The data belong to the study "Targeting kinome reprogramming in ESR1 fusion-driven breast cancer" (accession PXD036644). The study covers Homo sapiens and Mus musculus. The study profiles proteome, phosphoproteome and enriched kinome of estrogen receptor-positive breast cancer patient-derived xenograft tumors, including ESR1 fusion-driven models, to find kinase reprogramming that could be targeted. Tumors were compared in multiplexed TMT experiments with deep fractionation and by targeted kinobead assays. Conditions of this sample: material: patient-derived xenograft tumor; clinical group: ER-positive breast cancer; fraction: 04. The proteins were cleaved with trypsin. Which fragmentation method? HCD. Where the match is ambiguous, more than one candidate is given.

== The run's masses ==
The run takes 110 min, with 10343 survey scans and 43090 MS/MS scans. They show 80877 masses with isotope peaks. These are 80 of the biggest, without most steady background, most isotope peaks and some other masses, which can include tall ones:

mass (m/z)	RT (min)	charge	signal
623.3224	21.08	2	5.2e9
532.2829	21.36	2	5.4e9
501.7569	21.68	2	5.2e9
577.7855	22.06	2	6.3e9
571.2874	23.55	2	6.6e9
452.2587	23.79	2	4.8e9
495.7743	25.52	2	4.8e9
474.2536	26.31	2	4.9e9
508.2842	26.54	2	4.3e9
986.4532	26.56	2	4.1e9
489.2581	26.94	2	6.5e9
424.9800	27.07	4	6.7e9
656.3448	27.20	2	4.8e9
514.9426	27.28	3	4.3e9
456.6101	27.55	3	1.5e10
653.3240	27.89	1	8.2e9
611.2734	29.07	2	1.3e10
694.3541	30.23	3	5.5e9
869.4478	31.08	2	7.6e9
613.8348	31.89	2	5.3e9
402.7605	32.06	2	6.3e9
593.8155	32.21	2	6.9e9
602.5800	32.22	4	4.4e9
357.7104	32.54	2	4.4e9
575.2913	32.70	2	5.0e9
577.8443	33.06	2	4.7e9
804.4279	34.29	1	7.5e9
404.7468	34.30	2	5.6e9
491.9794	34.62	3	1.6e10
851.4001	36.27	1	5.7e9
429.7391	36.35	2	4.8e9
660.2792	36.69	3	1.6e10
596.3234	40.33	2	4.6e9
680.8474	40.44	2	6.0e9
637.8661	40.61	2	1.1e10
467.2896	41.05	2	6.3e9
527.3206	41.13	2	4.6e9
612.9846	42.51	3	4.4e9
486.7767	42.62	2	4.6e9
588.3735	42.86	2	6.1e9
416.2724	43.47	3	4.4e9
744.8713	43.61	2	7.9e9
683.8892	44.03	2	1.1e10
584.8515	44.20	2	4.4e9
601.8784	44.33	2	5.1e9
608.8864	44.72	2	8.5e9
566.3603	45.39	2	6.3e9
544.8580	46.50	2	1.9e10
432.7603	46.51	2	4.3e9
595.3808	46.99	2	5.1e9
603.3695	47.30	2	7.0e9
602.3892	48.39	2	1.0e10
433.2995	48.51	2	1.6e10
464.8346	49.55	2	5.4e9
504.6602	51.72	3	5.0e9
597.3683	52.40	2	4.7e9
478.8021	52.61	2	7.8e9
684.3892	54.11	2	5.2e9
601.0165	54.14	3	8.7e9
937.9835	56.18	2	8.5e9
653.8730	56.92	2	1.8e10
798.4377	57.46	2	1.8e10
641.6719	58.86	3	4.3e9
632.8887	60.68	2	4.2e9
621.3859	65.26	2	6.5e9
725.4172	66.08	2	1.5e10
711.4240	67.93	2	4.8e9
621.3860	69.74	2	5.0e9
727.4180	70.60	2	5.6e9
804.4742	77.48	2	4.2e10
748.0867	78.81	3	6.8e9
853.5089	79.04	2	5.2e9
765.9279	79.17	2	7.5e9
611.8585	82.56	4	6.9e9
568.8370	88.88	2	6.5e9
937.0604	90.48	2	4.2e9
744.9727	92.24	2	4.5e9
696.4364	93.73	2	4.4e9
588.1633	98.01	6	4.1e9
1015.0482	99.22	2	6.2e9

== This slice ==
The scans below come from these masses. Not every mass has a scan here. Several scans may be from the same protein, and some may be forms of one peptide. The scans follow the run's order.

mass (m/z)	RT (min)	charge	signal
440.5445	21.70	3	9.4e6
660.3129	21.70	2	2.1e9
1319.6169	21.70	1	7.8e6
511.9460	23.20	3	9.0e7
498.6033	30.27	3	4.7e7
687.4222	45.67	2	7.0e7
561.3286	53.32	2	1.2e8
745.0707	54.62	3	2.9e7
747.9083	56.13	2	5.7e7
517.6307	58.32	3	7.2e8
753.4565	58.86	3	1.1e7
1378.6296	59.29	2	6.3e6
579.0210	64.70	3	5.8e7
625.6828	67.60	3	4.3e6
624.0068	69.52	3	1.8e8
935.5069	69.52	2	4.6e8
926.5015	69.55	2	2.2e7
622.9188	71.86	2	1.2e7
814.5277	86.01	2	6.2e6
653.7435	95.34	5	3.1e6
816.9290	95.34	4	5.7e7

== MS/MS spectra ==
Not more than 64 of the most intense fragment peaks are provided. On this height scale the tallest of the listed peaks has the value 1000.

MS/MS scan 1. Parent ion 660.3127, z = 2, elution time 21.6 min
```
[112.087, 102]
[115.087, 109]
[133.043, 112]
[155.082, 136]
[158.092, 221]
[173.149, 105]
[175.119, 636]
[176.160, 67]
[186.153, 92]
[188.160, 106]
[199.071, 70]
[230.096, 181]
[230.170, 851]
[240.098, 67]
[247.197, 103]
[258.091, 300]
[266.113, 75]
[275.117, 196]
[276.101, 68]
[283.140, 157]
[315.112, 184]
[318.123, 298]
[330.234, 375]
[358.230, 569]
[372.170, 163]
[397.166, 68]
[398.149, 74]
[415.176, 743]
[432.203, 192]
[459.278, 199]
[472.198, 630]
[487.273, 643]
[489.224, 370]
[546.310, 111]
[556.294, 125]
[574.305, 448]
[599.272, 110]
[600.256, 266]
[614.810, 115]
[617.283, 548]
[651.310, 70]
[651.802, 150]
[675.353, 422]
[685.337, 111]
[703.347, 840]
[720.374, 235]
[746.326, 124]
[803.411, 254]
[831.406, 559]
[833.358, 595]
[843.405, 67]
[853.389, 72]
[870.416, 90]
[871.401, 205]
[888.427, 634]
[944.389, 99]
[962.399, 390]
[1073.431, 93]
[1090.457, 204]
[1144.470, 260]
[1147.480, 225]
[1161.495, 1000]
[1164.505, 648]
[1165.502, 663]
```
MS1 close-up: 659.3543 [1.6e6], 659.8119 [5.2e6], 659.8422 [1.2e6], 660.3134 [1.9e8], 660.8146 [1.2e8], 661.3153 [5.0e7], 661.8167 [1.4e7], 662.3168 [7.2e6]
Leading candidate: [+229.1629]-QESEQGPC[+57.0215]R - confident, 99%
Peak identities: 175.119 -> y1; 432.203 -> y3; 489.224 -> y4; 617.283 -> y5; 746.326 -> y6; 833.358 -> y7; 962.399 -> y8; 358.230 -> b1; 487.273 -> b2; 574.305 -> b3; 703.347 -> b4; 831.406 -> b5; 888.427 -> b6; 158.092 -> y1-NH3; 318.123 -> y2-NH3; 415.176 -> y3-NH3; 472.198 -> y4-NH3; 600.256 -> y5-NH3; 944.389 -> y8-H2O; 556.294 -> b3-H2O; 685.337 -> b4-H2O; 870.416 -> b6-H2O; 871.401 -> b6-NH3; 330.234 -> a1; 459.278 -> a2; 546.310 -> a3; 675.353 -> a4; 803.411 -> a5; 651.310 -> precursor-H2O^2+; 651.802 -> precursor-NH3^2+; 155.082 -> internal GP; 230.096 -> internal PC[+57.0215]-CO; 258.091 -> internal PC[+57.0215]; 283.140 -> internal QGP; 315.112 -> internal GPC[+57.0215]; 112.087 -> immonium R-NH3; 133.043 -> immonium C(cam); 230.170 -> whole tag

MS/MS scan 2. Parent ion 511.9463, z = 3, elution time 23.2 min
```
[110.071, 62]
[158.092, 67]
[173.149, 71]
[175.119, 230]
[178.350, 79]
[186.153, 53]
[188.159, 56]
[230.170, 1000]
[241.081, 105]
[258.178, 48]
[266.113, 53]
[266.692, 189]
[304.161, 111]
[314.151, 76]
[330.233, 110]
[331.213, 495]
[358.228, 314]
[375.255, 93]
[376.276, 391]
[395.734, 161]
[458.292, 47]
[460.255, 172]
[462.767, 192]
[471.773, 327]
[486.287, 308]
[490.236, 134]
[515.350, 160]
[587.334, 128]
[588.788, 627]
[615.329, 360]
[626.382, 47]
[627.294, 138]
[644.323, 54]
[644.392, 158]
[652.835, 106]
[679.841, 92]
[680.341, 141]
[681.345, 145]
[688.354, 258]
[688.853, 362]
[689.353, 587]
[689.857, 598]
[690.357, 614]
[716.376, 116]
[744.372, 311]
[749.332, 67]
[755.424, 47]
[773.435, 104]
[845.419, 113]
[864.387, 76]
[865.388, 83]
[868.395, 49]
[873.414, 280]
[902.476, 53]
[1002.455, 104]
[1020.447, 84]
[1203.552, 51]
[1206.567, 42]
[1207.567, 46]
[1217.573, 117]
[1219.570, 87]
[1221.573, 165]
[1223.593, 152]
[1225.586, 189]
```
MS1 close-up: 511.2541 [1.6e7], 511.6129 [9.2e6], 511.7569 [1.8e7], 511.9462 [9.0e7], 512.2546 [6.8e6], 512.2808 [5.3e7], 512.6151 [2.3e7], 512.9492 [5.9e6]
Leading candidate: [+229.1629]-QQEEEERK[+229.1629] - confident, 99%
Peak identities: 376.276 -> y1; 266.692 -> y2^2+; 331.213 -> y3^2+; 395.734 -> y4^2+; 460.255 -> y5^2+; 358.228 -> b1; 486.287 -> b2; 615.329 -> b3; 744.372 -> b4; 873.414 -> b5; 1002.455 -> b6; 515.350 -> y2-NH3; 258.178 -> y2-NH3^2+; 644.392 -> y3-NH3; 773.435 -> y4-NH3; 902.476 -> y5-NH3; 330.233 -> a1; 458.292 -> a2; 587.334 -> a3; 716.376 -> a4; 845.419 -> a5; 230.170 -> whole tag

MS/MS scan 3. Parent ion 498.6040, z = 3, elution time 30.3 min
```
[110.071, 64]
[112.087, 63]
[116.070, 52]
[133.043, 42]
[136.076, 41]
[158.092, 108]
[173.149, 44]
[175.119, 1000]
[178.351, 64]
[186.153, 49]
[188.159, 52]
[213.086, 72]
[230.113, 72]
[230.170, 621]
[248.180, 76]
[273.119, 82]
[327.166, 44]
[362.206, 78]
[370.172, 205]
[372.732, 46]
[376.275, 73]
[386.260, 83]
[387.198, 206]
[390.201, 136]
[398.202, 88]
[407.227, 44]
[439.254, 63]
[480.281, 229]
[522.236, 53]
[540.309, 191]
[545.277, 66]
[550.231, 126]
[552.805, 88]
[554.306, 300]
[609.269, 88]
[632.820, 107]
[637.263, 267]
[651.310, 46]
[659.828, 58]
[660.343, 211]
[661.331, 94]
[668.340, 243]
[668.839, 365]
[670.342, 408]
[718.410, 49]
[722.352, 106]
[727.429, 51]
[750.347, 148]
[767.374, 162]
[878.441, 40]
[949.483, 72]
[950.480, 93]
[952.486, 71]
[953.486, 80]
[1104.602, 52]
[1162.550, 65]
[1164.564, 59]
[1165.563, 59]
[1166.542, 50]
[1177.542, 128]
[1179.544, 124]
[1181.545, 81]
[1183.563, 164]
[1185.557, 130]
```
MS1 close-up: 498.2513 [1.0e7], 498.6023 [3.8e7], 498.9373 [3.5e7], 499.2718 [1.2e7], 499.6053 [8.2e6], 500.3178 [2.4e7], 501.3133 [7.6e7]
Leading candidate: [+229.1629]-C[+57.0215]C[+57.0215]SIK[+229.1629]PDR - confident, 99%
Peak identities: 175.119 -> y1; 387.198 -> y3; 372.732 -> y4^2+; 1104.602 -> y7; 552.805 -> y7^2+; 390.201 -> b1; 550.231 -> b2; 637.263 -> b3; 750.347 -> b4; 554.306 -> b5^2+; 660.343 -> b7^2+; 158.092 -> y1-NH3; 273.119 -> y2-NH3; 370.172 -> y3-NH3; 727.429 -> y4-NH3; 362.206 -> a1; 522.236 -> a2; 609.269 -> a3; 722.352 -> a4; 718.410 -> internal C[+57.0215]SIK[+229.1629]; 112.087 -> immonium R-NH3; 133.043 -> immonium C(cam); 230.170 -> whole tag

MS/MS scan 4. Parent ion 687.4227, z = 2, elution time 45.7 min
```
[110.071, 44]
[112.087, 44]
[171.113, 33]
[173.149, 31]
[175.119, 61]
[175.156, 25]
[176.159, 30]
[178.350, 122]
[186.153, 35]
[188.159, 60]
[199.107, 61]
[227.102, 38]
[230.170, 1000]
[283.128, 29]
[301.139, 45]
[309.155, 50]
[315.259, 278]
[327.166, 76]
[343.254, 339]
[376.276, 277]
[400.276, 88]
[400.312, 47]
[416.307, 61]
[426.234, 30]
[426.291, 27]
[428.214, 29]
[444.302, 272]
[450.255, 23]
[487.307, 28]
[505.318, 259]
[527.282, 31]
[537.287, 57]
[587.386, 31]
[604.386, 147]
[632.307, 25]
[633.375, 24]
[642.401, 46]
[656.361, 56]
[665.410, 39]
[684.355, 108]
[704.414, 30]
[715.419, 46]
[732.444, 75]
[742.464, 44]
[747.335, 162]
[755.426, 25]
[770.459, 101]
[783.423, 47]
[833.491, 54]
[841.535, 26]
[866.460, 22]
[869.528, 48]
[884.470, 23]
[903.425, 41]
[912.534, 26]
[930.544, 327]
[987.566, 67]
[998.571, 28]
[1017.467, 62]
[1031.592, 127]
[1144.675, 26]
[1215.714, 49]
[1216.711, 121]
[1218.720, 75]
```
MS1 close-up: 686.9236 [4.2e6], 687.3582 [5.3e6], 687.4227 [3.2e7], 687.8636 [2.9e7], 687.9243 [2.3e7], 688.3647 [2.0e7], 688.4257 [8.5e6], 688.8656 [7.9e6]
Leading candidate: [+229.1629]-ITPTQVEK[+229.1629] - confident, 99%
Peak identities: 376.276 -> y1; 505.318 -> y2; 604.386 -> y3; 732.444 -> y4; 833.491 -> y5; 930.544 -> y6; 1031.592 -> y7; 343.254 -> b1; 444.302 -> b2; 642.401 -> b4; 770.459 -> b5; 869.528 -> b6; 998.571 -> b7; 487.307 -> y2-H2O; 715.419 -> y4-NH3; 912.534 -> y6-H2O; 426.291 -> b2-H2O; 315.259 -> a1; 416.307 -> a2; 742.464 -> a5; 841.535 -> a6; 171.113 -> internal TP-CO; 199.107 -> internal TP; 309.155 -> internal PTQ-H2O; 327.166 -> internal PTQ; 426.234 -> internal PTQV; 428.214 -> internal TPTQ; 230.170 -> whole tag

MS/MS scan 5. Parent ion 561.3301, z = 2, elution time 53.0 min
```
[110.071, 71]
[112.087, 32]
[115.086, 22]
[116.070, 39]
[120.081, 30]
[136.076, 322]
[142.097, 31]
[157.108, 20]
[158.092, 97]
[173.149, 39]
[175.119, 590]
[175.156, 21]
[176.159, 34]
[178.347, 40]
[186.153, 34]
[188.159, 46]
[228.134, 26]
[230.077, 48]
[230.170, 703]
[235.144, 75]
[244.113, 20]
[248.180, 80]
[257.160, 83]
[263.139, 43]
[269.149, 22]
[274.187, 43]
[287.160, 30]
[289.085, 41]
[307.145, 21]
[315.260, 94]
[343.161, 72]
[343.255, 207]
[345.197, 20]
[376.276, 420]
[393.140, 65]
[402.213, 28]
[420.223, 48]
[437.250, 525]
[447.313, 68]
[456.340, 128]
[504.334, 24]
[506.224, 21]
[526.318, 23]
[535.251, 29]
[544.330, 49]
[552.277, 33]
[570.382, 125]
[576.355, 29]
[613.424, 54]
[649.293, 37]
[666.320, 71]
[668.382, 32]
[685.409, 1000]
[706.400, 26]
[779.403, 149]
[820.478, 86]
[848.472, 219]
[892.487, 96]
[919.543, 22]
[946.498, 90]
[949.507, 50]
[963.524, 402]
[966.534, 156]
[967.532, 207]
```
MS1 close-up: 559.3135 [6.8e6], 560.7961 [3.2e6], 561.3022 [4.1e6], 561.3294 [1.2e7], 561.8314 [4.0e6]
Leading candidate: [+229.1629]-LINDYVR - confident, 99%
Peak identities: 175.119 -> y1; 274.187 -> y2; 437.250 -> y3; 552.277 -> y4; 666.320 -> y5; 779.403 -> y6; 343.255 -> b1; 456.340 -> b2; 570.382 -> b3; 685.409 -> b4; 848.472 -> b5; 157.108 -> y1-H2O; 158.092 -> y1-NH3; 257.160 -> y2-NH3; 420.223 -> y3-NH3; 535.251 -> y4-NH3; 649.293 -> y5-NH3; 668.382 -> b4-NH3; 315.260 -> a1; 820.478 -> a5; 228.134 -> internal IN; 230.077 -> internal ND; 235.144 -> internal YV-CO; 263.139 -> internal YV; 343.161 -> internal IND; 393.140 -> internal NDY; 506.224 -> internal INDY; 112.087 -> immonium R-NH3; 136.076 -> immonium Y; 230.170 -> whole tag

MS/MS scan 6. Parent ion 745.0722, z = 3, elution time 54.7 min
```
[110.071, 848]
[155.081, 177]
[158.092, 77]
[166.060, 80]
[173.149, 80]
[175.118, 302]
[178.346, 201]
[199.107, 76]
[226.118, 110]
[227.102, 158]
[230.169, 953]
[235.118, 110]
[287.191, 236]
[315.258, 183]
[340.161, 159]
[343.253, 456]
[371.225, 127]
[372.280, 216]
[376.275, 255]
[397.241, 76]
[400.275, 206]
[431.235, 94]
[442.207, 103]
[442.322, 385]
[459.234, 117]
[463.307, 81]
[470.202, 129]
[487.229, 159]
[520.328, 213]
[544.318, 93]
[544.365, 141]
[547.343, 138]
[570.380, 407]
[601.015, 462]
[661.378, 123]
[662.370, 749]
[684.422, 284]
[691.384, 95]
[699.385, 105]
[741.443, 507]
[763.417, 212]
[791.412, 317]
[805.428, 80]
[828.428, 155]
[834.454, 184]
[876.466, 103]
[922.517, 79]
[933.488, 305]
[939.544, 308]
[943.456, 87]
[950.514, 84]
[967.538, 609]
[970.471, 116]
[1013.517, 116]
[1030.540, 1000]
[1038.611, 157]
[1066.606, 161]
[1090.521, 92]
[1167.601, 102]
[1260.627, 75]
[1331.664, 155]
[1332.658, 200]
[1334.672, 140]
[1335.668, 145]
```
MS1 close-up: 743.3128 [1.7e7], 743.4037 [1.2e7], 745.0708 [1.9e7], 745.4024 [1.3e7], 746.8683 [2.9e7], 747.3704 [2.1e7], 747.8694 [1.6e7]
Leading candidate: [+229.1629]-LVQNGPEVHPGANFIQQR - confident, 99%
Peak identities: 175.118 -> y1; 431.235 -> y3; 544.318 -> y4; 691.384 -> y5; 805.428 -> y6; 876.466 -> y7; 933.488 -> y8; 1030.540 -> y9; 1167.601 -> y10; 343.253 -> b1; 442.322 -> b2; 570.380 -> b3; 684.422 -> b4; 741.443 -> b5; 967.538 -> b7; 1066.606 -> b8; 158.092 -> y1-NH3; 1013.517 -> y9-NH3; 950.514 -> b7-NH3; 315.258 -> a1; 939.544 -> a7; 1038.611 -> a8; 155.081 -> internal GP; 199.107 -> internal PE-CO; 226.118 -> internal PGA; 227.102 -> internal PE; 235.118 -> internal HP; 340.161 -> internal PGAN; 487.229 -> internal PGANF; 110.071 -> immonium H; 230.169 -> whole tag

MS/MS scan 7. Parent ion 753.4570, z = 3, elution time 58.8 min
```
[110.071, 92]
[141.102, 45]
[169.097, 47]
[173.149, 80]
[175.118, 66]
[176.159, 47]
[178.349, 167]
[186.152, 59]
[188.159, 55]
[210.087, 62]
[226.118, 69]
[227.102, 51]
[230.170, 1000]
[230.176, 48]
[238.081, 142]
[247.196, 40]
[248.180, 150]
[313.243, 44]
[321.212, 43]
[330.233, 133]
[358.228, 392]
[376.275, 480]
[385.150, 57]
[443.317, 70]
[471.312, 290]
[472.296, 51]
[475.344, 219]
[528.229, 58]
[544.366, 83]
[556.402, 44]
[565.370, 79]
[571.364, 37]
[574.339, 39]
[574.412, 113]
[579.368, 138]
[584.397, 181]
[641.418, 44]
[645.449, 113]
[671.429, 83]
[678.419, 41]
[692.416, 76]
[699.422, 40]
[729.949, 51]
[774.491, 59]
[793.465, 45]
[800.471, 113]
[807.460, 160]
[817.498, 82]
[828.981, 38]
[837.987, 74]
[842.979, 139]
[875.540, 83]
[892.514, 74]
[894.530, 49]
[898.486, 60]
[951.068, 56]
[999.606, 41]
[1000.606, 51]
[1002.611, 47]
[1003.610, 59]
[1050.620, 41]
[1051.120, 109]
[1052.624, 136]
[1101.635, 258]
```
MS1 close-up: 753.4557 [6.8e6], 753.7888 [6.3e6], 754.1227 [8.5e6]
Leading candidate: [+229.1629]-QLISEK[+229.1629]PETEAVVK[+229.1629] - confident, 99%
Peak identities: 376.275 -> y1; 475.344 -> y2; 574.412 -> y3; 645.449 -> y4; 774.491 -> y5; 875.540 -> y6; 1101.635 -> y8; 729.949 -> y9^2+; 837.987 -> y11^2+; 894.530 -> y12^2+; 951.068 -> y13^2+; 358.228 -> b1; 471.312 -> b2; 584.397 -> b3; 671.429 -> b4; 800.471 -> b5; 579.368 -> b6^2+; 692.416 -> b8^2+; 807.460 -> b10^2+; 842.979 -> b11^2+; 892.514 -> b12^2+; 828.981 -> y11-H2O^2+; 330.233 -> a1; 443.317 -> a2; 556.402 -> a3; 227.102 -> internal PE; 528.229 -> internal PETEA; 574.339 -> internal SEK[+229.1629]; 230.170 -> whole tag

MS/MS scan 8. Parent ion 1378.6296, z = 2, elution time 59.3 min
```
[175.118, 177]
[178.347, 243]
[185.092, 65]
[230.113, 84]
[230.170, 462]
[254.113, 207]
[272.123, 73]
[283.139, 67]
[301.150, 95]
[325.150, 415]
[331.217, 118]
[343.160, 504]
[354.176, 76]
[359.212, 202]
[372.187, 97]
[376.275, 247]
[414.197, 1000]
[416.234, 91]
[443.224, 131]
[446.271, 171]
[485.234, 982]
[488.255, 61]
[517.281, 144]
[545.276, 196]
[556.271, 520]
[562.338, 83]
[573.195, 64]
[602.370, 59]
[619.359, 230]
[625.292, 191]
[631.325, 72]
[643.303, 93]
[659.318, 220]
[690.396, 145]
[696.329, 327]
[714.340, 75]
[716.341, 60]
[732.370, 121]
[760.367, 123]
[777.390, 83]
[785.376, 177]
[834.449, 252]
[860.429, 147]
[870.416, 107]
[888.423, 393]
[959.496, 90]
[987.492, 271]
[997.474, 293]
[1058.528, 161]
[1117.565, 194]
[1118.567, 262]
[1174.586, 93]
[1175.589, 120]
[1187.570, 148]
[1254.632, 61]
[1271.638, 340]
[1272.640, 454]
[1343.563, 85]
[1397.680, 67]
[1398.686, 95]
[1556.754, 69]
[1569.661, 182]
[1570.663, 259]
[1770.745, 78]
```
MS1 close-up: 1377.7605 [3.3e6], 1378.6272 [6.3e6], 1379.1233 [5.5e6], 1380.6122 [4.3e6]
Leading candidate: [+229.1629]-EGENTQVAEPEAC[+57.0215]DQMYESLAR - probable, 90%
Peak identities: 175.118 -> y1; 446.271 -> y4; 997.474 -> y8; 1343.563 -> y11; 1569.661 -> y13; 359.212 -> b1; 416.234 -> b2; 545.276 -> b3; 659.318 -> b4; 760.367 -> b5; 888.423 -> b6; 987.492 -> b7; 1058.528 -> b8; 1187.570 -> b9; 870.416 -> b6-H2O; 331.217 -> a1; 517.281 -> a3; 631.325 -> a4; 732.370 -> a5; 860.429 -> a6; 959.496 -> a7; 443.224 -> internal NTQV; 573.195 -> internal PEAC[+57.0215]D; 230.170 -> whole tag; 1570.663 -> y13 isotope

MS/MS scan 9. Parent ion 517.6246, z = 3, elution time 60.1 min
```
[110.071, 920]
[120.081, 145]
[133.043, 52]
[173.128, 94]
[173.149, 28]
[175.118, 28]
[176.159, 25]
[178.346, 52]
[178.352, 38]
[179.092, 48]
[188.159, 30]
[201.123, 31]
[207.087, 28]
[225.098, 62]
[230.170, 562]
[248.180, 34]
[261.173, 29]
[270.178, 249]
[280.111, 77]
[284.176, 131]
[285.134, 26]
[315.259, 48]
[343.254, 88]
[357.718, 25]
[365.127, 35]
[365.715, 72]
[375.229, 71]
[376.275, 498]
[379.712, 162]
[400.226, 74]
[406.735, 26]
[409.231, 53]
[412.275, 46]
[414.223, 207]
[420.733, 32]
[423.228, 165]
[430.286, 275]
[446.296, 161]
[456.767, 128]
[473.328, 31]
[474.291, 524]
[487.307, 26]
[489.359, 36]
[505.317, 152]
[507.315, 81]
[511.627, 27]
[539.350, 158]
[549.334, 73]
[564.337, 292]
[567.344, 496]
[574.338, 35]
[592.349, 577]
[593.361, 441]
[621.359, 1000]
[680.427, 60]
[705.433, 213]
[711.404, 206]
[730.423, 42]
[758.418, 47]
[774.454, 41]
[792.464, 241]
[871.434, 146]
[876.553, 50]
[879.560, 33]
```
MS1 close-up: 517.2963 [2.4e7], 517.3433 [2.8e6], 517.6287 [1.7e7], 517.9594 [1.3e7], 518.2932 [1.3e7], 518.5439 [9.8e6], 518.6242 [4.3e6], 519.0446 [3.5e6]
Leading candidate: [+229.1629]-ISHIC[+57.0215]FGMK[+229.1629] - confident, 99%
Peak identities: 376.275 -> y1; 507.315 -> y2; 564.337 -> y3; 711.404 -> y4; 871.434 -> y5; 343.254 -> b1; 430.286 -> b2; 567.344 -> b3; 284.176 -> b3^2+; 680.427 -> b4; 420.733 -> b5^2+; 412.275 -> b2-H2O; 549.334 -> b3-H2O; 315.259 -> a1; 539.350 -> a3; 365.127 -> internal C[+57.0215]FG; 110.071 -> immonium H; 120.081 -> immonium F; 133.043 -> immonium C(cam); 230.170 -> whole tag

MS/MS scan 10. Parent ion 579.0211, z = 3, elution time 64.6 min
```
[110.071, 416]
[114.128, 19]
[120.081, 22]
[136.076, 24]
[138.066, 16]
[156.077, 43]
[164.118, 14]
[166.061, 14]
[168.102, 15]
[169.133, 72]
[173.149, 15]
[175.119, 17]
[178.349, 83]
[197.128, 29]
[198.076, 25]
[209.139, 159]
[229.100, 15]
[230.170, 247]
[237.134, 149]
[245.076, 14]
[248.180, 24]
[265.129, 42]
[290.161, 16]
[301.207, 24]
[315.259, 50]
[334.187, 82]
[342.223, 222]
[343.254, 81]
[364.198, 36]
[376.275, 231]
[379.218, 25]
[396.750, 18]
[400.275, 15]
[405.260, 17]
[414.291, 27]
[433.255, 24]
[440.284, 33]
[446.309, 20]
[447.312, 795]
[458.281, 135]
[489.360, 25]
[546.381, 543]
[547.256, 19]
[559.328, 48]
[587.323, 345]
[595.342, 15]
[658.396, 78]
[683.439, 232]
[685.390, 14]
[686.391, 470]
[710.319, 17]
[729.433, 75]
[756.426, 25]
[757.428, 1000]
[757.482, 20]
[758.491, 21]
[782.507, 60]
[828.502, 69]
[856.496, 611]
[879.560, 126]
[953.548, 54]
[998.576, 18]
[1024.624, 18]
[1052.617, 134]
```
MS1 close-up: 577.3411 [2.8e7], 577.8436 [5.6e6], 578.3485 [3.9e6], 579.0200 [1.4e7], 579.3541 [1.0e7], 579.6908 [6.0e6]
Leading candidate: [+229.1629]-IDEVAVPVHVAK[+229.1629] - confident, 99%
Peak identities: 376.275 -> y1; 447.312 -> y2; 546.381 -> y3; 683.439 -> y4; 342.223 -> y4^2+; 782.507 -> y5; 879.560 -> y6; 440.284 -> y6^2+; 343.254 -> b1; 458.281 -> b2; 587.323 -> b3; 686.391 -> b4; 757.428 -> b5; 856.496 -> b6; 953.548 -> b7; 1052.617 -> b8; 595.342 -> b9^2+; 315.259 -> a1; 559.328 -> a3; 658.396 -> a4; 729.433 -> a5; 828.502 -> a6; 1024.624 -> a8; 169.133 -> internal VP-CO; 197.128 -> internal VP; 209.139 -> internal VH-CO; 237.134 -> internal VH; 245.076 -> internal DE; 334.187 -> internal PVH; 433.255 -> internal VPVH; 110.071 -> immonium H; 230.170 -> whole tag

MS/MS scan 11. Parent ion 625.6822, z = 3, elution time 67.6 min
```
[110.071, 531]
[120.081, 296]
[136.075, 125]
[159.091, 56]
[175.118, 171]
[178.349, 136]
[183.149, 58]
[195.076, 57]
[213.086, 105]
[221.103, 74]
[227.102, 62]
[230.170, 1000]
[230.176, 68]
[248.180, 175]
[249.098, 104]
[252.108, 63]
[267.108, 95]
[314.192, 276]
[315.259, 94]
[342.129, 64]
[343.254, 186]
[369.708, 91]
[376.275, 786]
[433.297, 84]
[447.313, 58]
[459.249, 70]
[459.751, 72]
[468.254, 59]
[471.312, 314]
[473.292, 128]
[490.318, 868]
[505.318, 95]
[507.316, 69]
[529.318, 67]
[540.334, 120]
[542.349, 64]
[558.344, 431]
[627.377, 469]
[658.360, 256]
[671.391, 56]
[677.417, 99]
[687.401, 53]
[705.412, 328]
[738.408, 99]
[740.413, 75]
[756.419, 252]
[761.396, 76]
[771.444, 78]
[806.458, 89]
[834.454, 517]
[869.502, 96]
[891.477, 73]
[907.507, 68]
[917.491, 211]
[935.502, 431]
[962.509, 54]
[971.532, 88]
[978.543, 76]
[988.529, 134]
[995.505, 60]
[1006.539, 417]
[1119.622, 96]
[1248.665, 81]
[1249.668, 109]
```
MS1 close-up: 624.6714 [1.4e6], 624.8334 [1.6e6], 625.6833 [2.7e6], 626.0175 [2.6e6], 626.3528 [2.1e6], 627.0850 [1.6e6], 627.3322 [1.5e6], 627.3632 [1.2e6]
Leading candidate: [+229.1629]-LQSFETAIEHNK[+229.1629] - confident, 99%
Peak identities: 376.275 -> y1; 490.318 -> y2; 627.377 -> y3; 314.192 -> y3^2+; 756.419 -> y4; 869.502 -> y5; 343.254 -> b1; 471.312 -> b2; 558.344 -> b3; 705.412 -> b4; 834.454 -> b5; 935.502 -> b6; 1006.539 -> b7; 1119.622 -> b8; 1248.665 -> b9; 473.292 -> y2-NH3; 738.408 -> y4-H2O; 369.708 -> y4-H2O^2+; 540.334 -> b3-H2O; 687.401 -> b4-H2O; 917.491 -> b6-H2O; 988.529 -> b7-H2O; 315.259 -> a1; 677.417 -> a4; 806.458 -> a5; 907.507 -> a6; 978.543 -> a7; 249.098 -> internal EH-H2O; 252.108 -> internal HN; 267.108 -> internal EH; 110.071 -> immonium H; 120.081 -> immonium F; 230.170 -> whole tag; 1249.668 -> b9 isotope

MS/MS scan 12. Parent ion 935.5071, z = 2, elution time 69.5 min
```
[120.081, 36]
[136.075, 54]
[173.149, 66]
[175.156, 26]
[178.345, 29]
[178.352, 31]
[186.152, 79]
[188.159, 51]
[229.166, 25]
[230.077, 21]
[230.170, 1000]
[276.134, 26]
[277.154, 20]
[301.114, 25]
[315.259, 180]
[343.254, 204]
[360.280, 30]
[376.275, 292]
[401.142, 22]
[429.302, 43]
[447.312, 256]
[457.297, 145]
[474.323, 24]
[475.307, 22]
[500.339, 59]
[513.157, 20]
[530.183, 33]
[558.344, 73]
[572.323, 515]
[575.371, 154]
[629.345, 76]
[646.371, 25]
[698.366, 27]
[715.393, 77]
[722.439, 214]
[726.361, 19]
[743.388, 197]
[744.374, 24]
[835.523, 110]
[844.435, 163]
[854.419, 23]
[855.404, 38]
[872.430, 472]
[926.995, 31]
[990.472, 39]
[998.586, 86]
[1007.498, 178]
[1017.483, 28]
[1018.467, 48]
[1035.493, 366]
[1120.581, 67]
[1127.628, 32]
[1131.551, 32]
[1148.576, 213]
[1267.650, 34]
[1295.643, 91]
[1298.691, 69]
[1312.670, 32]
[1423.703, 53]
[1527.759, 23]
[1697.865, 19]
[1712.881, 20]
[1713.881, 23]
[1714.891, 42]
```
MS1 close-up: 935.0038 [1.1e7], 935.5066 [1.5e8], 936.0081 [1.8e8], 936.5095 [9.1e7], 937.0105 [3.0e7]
Leading candidate: [+229.1629]-LNDGNEYLFQAK[+229.1629] - confident, 99%
Peak identities: 376.275 -> y1; 447.312 -> y2; 575.371 -> y3; 722.439 -> y4; 835.523 -> y5; 998.586 -> y6; 1127.628 -> y7; 1298.691 -> y9; 1527.759 -> y11; 343.254 -> b1; 457.297 -> b2; 572.323 -> b3; 629.345 -> b4; 743.388 -> b5; 872.430 -> b6; 1035.493 -> b7; 1148.576 -> b8; 1295.643 -> b9; 1423.703 -> b10; 558.344 -> y3-NH3; 726.361 -> b5-NH3; 854.419 -> b6-H2O; 855.404 -> b6-NH3; 1017.483 -> b7-H2O; 1018.467 -> b7-NH3; 1131.551 -> b8-NH3; 315.259 -> a1; 429.302 -> a2; 715.393 -> a5; 844.435 -> a6; 1007.498 -> a7; 1120.581 -> a8; 1267.650 -> a9; 926.995 -> precursor-NH3^2+; 230.077 -> internal ND; 276.134 -> internal FQ; 277.154 -> internal YL; 301.114 -> internal GNE; 401.142 -> internal NDGN; 120.081 -> immonium F; 136.075 -> immonium Y; 230.170 -> whole tag

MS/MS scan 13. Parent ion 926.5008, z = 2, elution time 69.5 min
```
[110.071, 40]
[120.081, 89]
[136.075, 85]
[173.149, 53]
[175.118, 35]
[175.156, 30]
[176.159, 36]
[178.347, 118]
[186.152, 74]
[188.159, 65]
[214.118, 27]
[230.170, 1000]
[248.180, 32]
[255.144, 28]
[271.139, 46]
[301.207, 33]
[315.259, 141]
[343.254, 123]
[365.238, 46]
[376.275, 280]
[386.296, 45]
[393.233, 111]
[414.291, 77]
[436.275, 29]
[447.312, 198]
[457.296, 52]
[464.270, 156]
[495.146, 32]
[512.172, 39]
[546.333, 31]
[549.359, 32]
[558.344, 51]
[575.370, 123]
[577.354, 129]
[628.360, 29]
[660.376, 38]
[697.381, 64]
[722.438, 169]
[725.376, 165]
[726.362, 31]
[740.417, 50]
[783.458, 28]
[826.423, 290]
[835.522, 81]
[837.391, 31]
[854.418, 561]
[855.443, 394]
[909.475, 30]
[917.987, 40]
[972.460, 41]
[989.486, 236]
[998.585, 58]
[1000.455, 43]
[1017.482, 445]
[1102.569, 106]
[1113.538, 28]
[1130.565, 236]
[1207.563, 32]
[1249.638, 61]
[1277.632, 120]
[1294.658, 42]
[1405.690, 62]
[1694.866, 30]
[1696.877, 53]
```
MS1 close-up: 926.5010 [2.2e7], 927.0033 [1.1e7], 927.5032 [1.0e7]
Against scan 12, the neutral mass is about 18.01 Da lighter. Shared peaks include that scan's b1, b2, y1, y2, y3, y4, y5 and y6. Moved by the same mass: scan 12's b5 to 725.376, b6 to 854.418, b7 to 1017.482, b8 to 1130.565, b9 to 1277.632.
Leading candidate: [+229.1629]-LND[-18.0106]GNEYLFQAK[+229.1629] - probable, 85%
Peak identities: 376.275 -> y1; 447.312 -> y2; 575.370 -> y3; 722.438 -> y4; 835.522 -> y5; 998.585 -> y6; 343.254 -> b1; 457.296 -> b2; 725.376 -> b5; 854.418 -> b6; 1017.482 -> b7; 1130.565 -> b8; 1277.632 -> b9; 1405.690 -> b10; 558.344 -> y3-NH3; 837.391 -> b6-NH3; 1000.455 -> b7-NH3; 1113.538 -> b8-NH3; 315.259 -> a1; 697.381 -> a5; 826.423 -> a6; 989.486 -> a7; 1102.569 -> a8; 1249.638 -> a9; 917.987 -> precursor-NH3^2+; 120.081 -> immonium F; 136.075 -> immonium Y; 230.170 -> whole tag

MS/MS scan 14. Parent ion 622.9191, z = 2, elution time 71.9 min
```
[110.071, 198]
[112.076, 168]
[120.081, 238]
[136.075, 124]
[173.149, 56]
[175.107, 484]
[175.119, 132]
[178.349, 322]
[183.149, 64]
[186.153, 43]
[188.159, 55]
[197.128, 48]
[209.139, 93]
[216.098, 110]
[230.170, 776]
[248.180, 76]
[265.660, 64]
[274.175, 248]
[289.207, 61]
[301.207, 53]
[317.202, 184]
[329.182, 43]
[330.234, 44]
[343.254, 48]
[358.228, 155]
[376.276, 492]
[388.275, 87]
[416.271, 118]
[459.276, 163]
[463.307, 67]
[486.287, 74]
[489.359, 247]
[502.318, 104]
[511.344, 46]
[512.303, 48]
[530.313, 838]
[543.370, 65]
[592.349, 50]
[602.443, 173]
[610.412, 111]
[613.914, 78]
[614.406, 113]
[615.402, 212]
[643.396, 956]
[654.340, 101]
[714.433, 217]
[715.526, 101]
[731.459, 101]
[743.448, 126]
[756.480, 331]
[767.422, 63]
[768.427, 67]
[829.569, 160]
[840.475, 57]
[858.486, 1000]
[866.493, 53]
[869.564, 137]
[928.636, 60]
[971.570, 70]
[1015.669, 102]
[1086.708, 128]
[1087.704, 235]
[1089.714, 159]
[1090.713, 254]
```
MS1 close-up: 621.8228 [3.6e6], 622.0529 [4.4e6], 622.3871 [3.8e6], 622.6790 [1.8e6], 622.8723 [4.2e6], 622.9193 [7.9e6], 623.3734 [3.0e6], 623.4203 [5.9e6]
Leading candidate: [+229.1629]-SVNILLK[+229.1629] - probable, 90% or [+229.1629]-SVNLLLK[+229.1629] - unlikely, 10%
Mass alone cannot separate the I and L versions.
Peak identities (top candidate): 376.276 -> y1; 489.359 -> y2; 602.443 -> y3; 715.526 -> y4; 829.569 -> y5; 928.636 -> y6; 317.202 -> b1; 416.271 -> b2; 530.313 -> b3; 643.396 -> b4; 756.480 -> b5; 869.564 -> b6; 512.303 -> b3-H2O; 289.207 -> a1; 388.275 -> a2; 502.318 -> a3; 615.402 -> a4; 613.914 -> precursor-H2O^2+; 614.406 -> precursor-NH3^2+; 230.170 -> whole tag

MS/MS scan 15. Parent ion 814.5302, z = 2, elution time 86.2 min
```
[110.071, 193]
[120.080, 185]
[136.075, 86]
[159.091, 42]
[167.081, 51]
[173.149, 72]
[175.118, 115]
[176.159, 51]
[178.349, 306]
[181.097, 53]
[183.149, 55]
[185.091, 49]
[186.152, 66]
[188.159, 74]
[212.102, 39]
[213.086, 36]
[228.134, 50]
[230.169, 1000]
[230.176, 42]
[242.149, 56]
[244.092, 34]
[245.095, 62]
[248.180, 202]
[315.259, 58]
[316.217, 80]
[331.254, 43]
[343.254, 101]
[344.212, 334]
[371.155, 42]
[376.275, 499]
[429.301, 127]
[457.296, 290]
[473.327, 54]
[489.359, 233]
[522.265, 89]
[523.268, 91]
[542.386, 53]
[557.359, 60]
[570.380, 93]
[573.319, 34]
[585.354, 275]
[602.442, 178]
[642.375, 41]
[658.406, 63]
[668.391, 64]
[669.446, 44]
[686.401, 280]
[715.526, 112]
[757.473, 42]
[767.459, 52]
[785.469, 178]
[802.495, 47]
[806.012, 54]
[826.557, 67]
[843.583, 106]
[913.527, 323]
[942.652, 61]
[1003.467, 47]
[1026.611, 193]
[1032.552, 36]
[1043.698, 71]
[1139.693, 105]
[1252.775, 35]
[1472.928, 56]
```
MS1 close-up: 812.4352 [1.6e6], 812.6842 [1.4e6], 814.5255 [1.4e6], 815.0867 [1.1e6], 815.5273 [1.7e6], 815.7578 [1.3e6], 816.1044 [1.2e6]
Leading candidate: [+229.1629]-NLQTVQLLIK[+229.1629] - confident, 99%
Peak identities: 376.275 -> y1; 489.359 -> y2; 602.442 -> y3; 715.526 -> y4; 843.583 -> y5; 942.652 -> y6; 1043.698 -> y7; 344.212 -> b1; 457.296 -> b2; 585.354 -> b3; 686.401 -> b4; 785.469 -> b5; 913.527 -> b6; 1026.611 -> b7; 1139.693 -> b8; 1252.775 -> b9; 826.557 -> y5-NH3; 668.391 -> b4-H2O; 767.459 -> b5-H2O; 316.217 -> a1; 429.301 -> a2; 557.359 -> a3; 658.406 -> a4; 757.473 -> a5; 806.012 -> precursor-NH3^2+; 228.134 -> internal VQ; 242.149 -> internal LQ; 230.169 -> whole tag

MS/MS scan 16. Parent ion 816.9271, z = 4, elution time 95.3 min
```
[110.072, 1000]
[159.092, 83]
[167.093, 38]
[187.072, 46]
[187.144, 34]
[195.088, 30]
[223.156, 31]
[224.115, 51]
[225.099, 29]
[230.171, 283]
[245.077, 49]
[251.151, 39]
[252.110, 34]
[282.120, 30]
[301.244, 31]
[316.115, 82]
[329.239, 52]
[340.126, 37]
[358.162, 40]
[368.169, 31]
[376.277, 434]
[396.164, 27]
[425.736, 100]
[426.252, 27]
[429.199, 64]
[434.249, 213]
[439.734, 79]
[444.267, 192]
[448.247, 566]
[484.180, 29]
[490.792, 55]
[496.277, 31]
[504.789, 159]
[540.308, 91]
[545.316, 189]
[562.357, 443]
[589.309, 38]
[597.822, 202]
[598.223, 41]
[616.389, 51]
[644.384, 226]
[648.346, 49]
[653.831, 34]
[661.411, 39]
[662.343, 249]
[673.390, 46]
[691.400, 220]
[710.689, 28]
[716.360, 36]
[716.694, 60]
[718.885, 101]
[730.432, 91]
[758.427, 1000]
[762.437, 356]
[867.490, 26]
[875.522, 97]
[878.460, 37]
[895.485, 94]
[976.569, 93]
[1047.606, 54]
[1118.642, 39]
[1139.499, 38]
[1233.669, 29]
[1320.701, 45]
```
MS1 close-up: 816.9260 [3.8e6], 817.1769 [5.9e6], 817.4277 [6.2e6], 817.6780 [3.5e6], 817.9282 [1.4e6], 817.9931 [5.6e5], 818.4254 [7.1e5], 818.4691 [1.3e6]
Leading candidate: [+229.1629]-VDTVNHLADELINSGHSDAATIAEWK[+229.1629] - confident, 99%
Peak identities: 376.277 -> y1; 562.357 -> y2; 691.400 -> y3; 762.437 -> y4; 875.522 -> y5; 976.569 -> y6; 1047.606 -> y7; 1118.642 -> y8; 1233.669 -> y9; 1320.701 -> y10; 329.239 -> b1; 444.267 -> b2; 545.316 -> b3; 644.384 -> b4; 758.427 -> b5; 895.485 -> b6; 448.247 -> b6^2+; 504.789 -> b7^2+; 540.308 -> b8^2+; 597.822 -> b9^2+; 662.343 -> b10^2+; 718.885 -> b11^2+; 716.360 -> b18^3+; 673.390 -> y3-H2O; 426.252 -> b2-H2O; 878.460 -> b6-NH3; 439.734 -> b6-NH3^2+; 496.277 -> b7-NH3^2+; 589.309 -> b9-NH3^2+; 653.831 -> b10-NH3^2+; 301.244 -> a1; 616.389 -> a4; 730.432 -> a5; 867.490 -> a6; 167.093 -> internal GH-CO; 187.072 -> internal AD; 195.088 -> internal GH; 223.156 -> internal HL-CO; 224.115 -> internal NH-CO; 225.099 -> internal HS; 245.077 -> internal DE; 251.151 -> internal HL; 252.110 -> internal NH; 282.120 -> internal SGH; 316.115 -> internal ADE; 340.126 -> internal HSD; 358.162 -> internal DEL; 396.164 -> internal NSGH; 429.199 -> internal LADE; 110.072 -> immonium H; 159.092 -> immonium W; 230.171 -> whole tag; 716.694 -> b18^3+ isotope

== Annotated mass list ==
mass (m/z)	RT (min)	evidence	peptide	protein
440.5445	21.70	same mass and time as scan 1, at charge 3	[+229.1629]-QESEQGPC[+57.0215]R	IGFBP5
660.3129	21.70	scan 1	[+229.1629]-QESEQGPC[+57.0215]R	IGFBP5
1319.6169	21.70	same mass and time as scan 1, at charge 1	[+229.1629]-QESEQGPC[+57.0215]R	IGFBP5
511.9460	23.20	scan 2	[+229.1629]-QQEEEERK[+229.1629]	SPTBN1
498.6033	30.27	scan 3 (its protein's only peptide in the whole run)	[+229.1629]-C[+57.0215]C[+57.0215]SIK[+229.1629]PDR	ZDHHC3 (rests on one peptide)
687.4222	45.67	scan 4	[+229.1629]-ITPTQVEK[+229.1629]	POLR3A
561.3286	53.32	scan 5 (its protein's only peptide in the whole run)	[+229.1629]-LINDYVR	Serpina3n (or a close relative) (rests on one peptide)
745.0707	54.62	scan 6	[+229.1629]-LVQNGPEVHPGANFIQQR	POLR3A
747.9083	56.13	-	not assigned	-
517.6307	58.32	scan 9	[+229.1629]-ISHIC[+57.0215]FGMK[+229.1629]	POLR3A
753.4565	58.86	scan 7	[+229.1629]-QLISEK[+229.1629]PETEAVVK[+229.1629]	SPTBN1
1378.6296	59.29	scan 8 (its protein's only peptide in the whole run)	[+229.1629]-EGENTQVAEPEAC[+57.0215]DQMYESLAR	UQCC2 (rests on one peptide)
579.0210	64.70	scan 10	[+229.1629]-IDEVAVPVHVAK[+229.1629]	POLR3A
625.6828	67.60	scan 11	[+229.1629]-LQSFETAIEHNK[+229.1629]	POLR3A
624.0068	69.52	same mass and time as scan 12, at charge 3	[+229.1629]-LNDGNEYLFQAK[+229.1629]	SPTBN1
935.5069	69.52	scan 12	[+229.1629]-LNDGNEYLFQAK[+229.1629]	SPTBN1
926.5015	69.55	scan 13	[+229.1629]-LND[-18.0106]GNEYLFQAK[+229.1629]	SPTBN1
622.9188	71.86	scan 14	[+229.1629]-SVNILLK[+229.1629]	SPTBN1 (or a close relative)
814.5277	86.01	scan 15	[+229.1629]-NLQTVQLLIK[+229.1629]	SPTBN1
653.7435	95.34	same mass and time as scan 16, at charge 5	[+229.1629]-VDTVNHLADELINSGHSDAATIAEWK[+229.1629]	SPTBN1
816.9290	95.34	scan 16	[+229.1629]-VDTVNHLADELINSGHSDAATIAEWK[+229.1629]	SPTBN1

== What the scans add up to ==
- Scans 2, 7, 12, 13, 14, 15 and 16: 6 peptides of Spectrin beta chain, non-erythrocytic 1 (SPTBN1, Q01082, Homo sapiens). These scans cover residues 1339-1352, 1414-1420, 1516-1525, 1755-1780, 2090-2097 and 2279-2290 of its 2364 residues. 1 of the peptides could also come from a close relative.
- Scans 4, 6, 9, 10 and 11: 5 peptides of DNA-directed RNA polymerase III subunit RPC1 (POLR3A, O14802, Homo sapiens). These scans cover residues 15-23, 194-205, 377-388, 407-424 and 1006-1013 of its 1390 residues.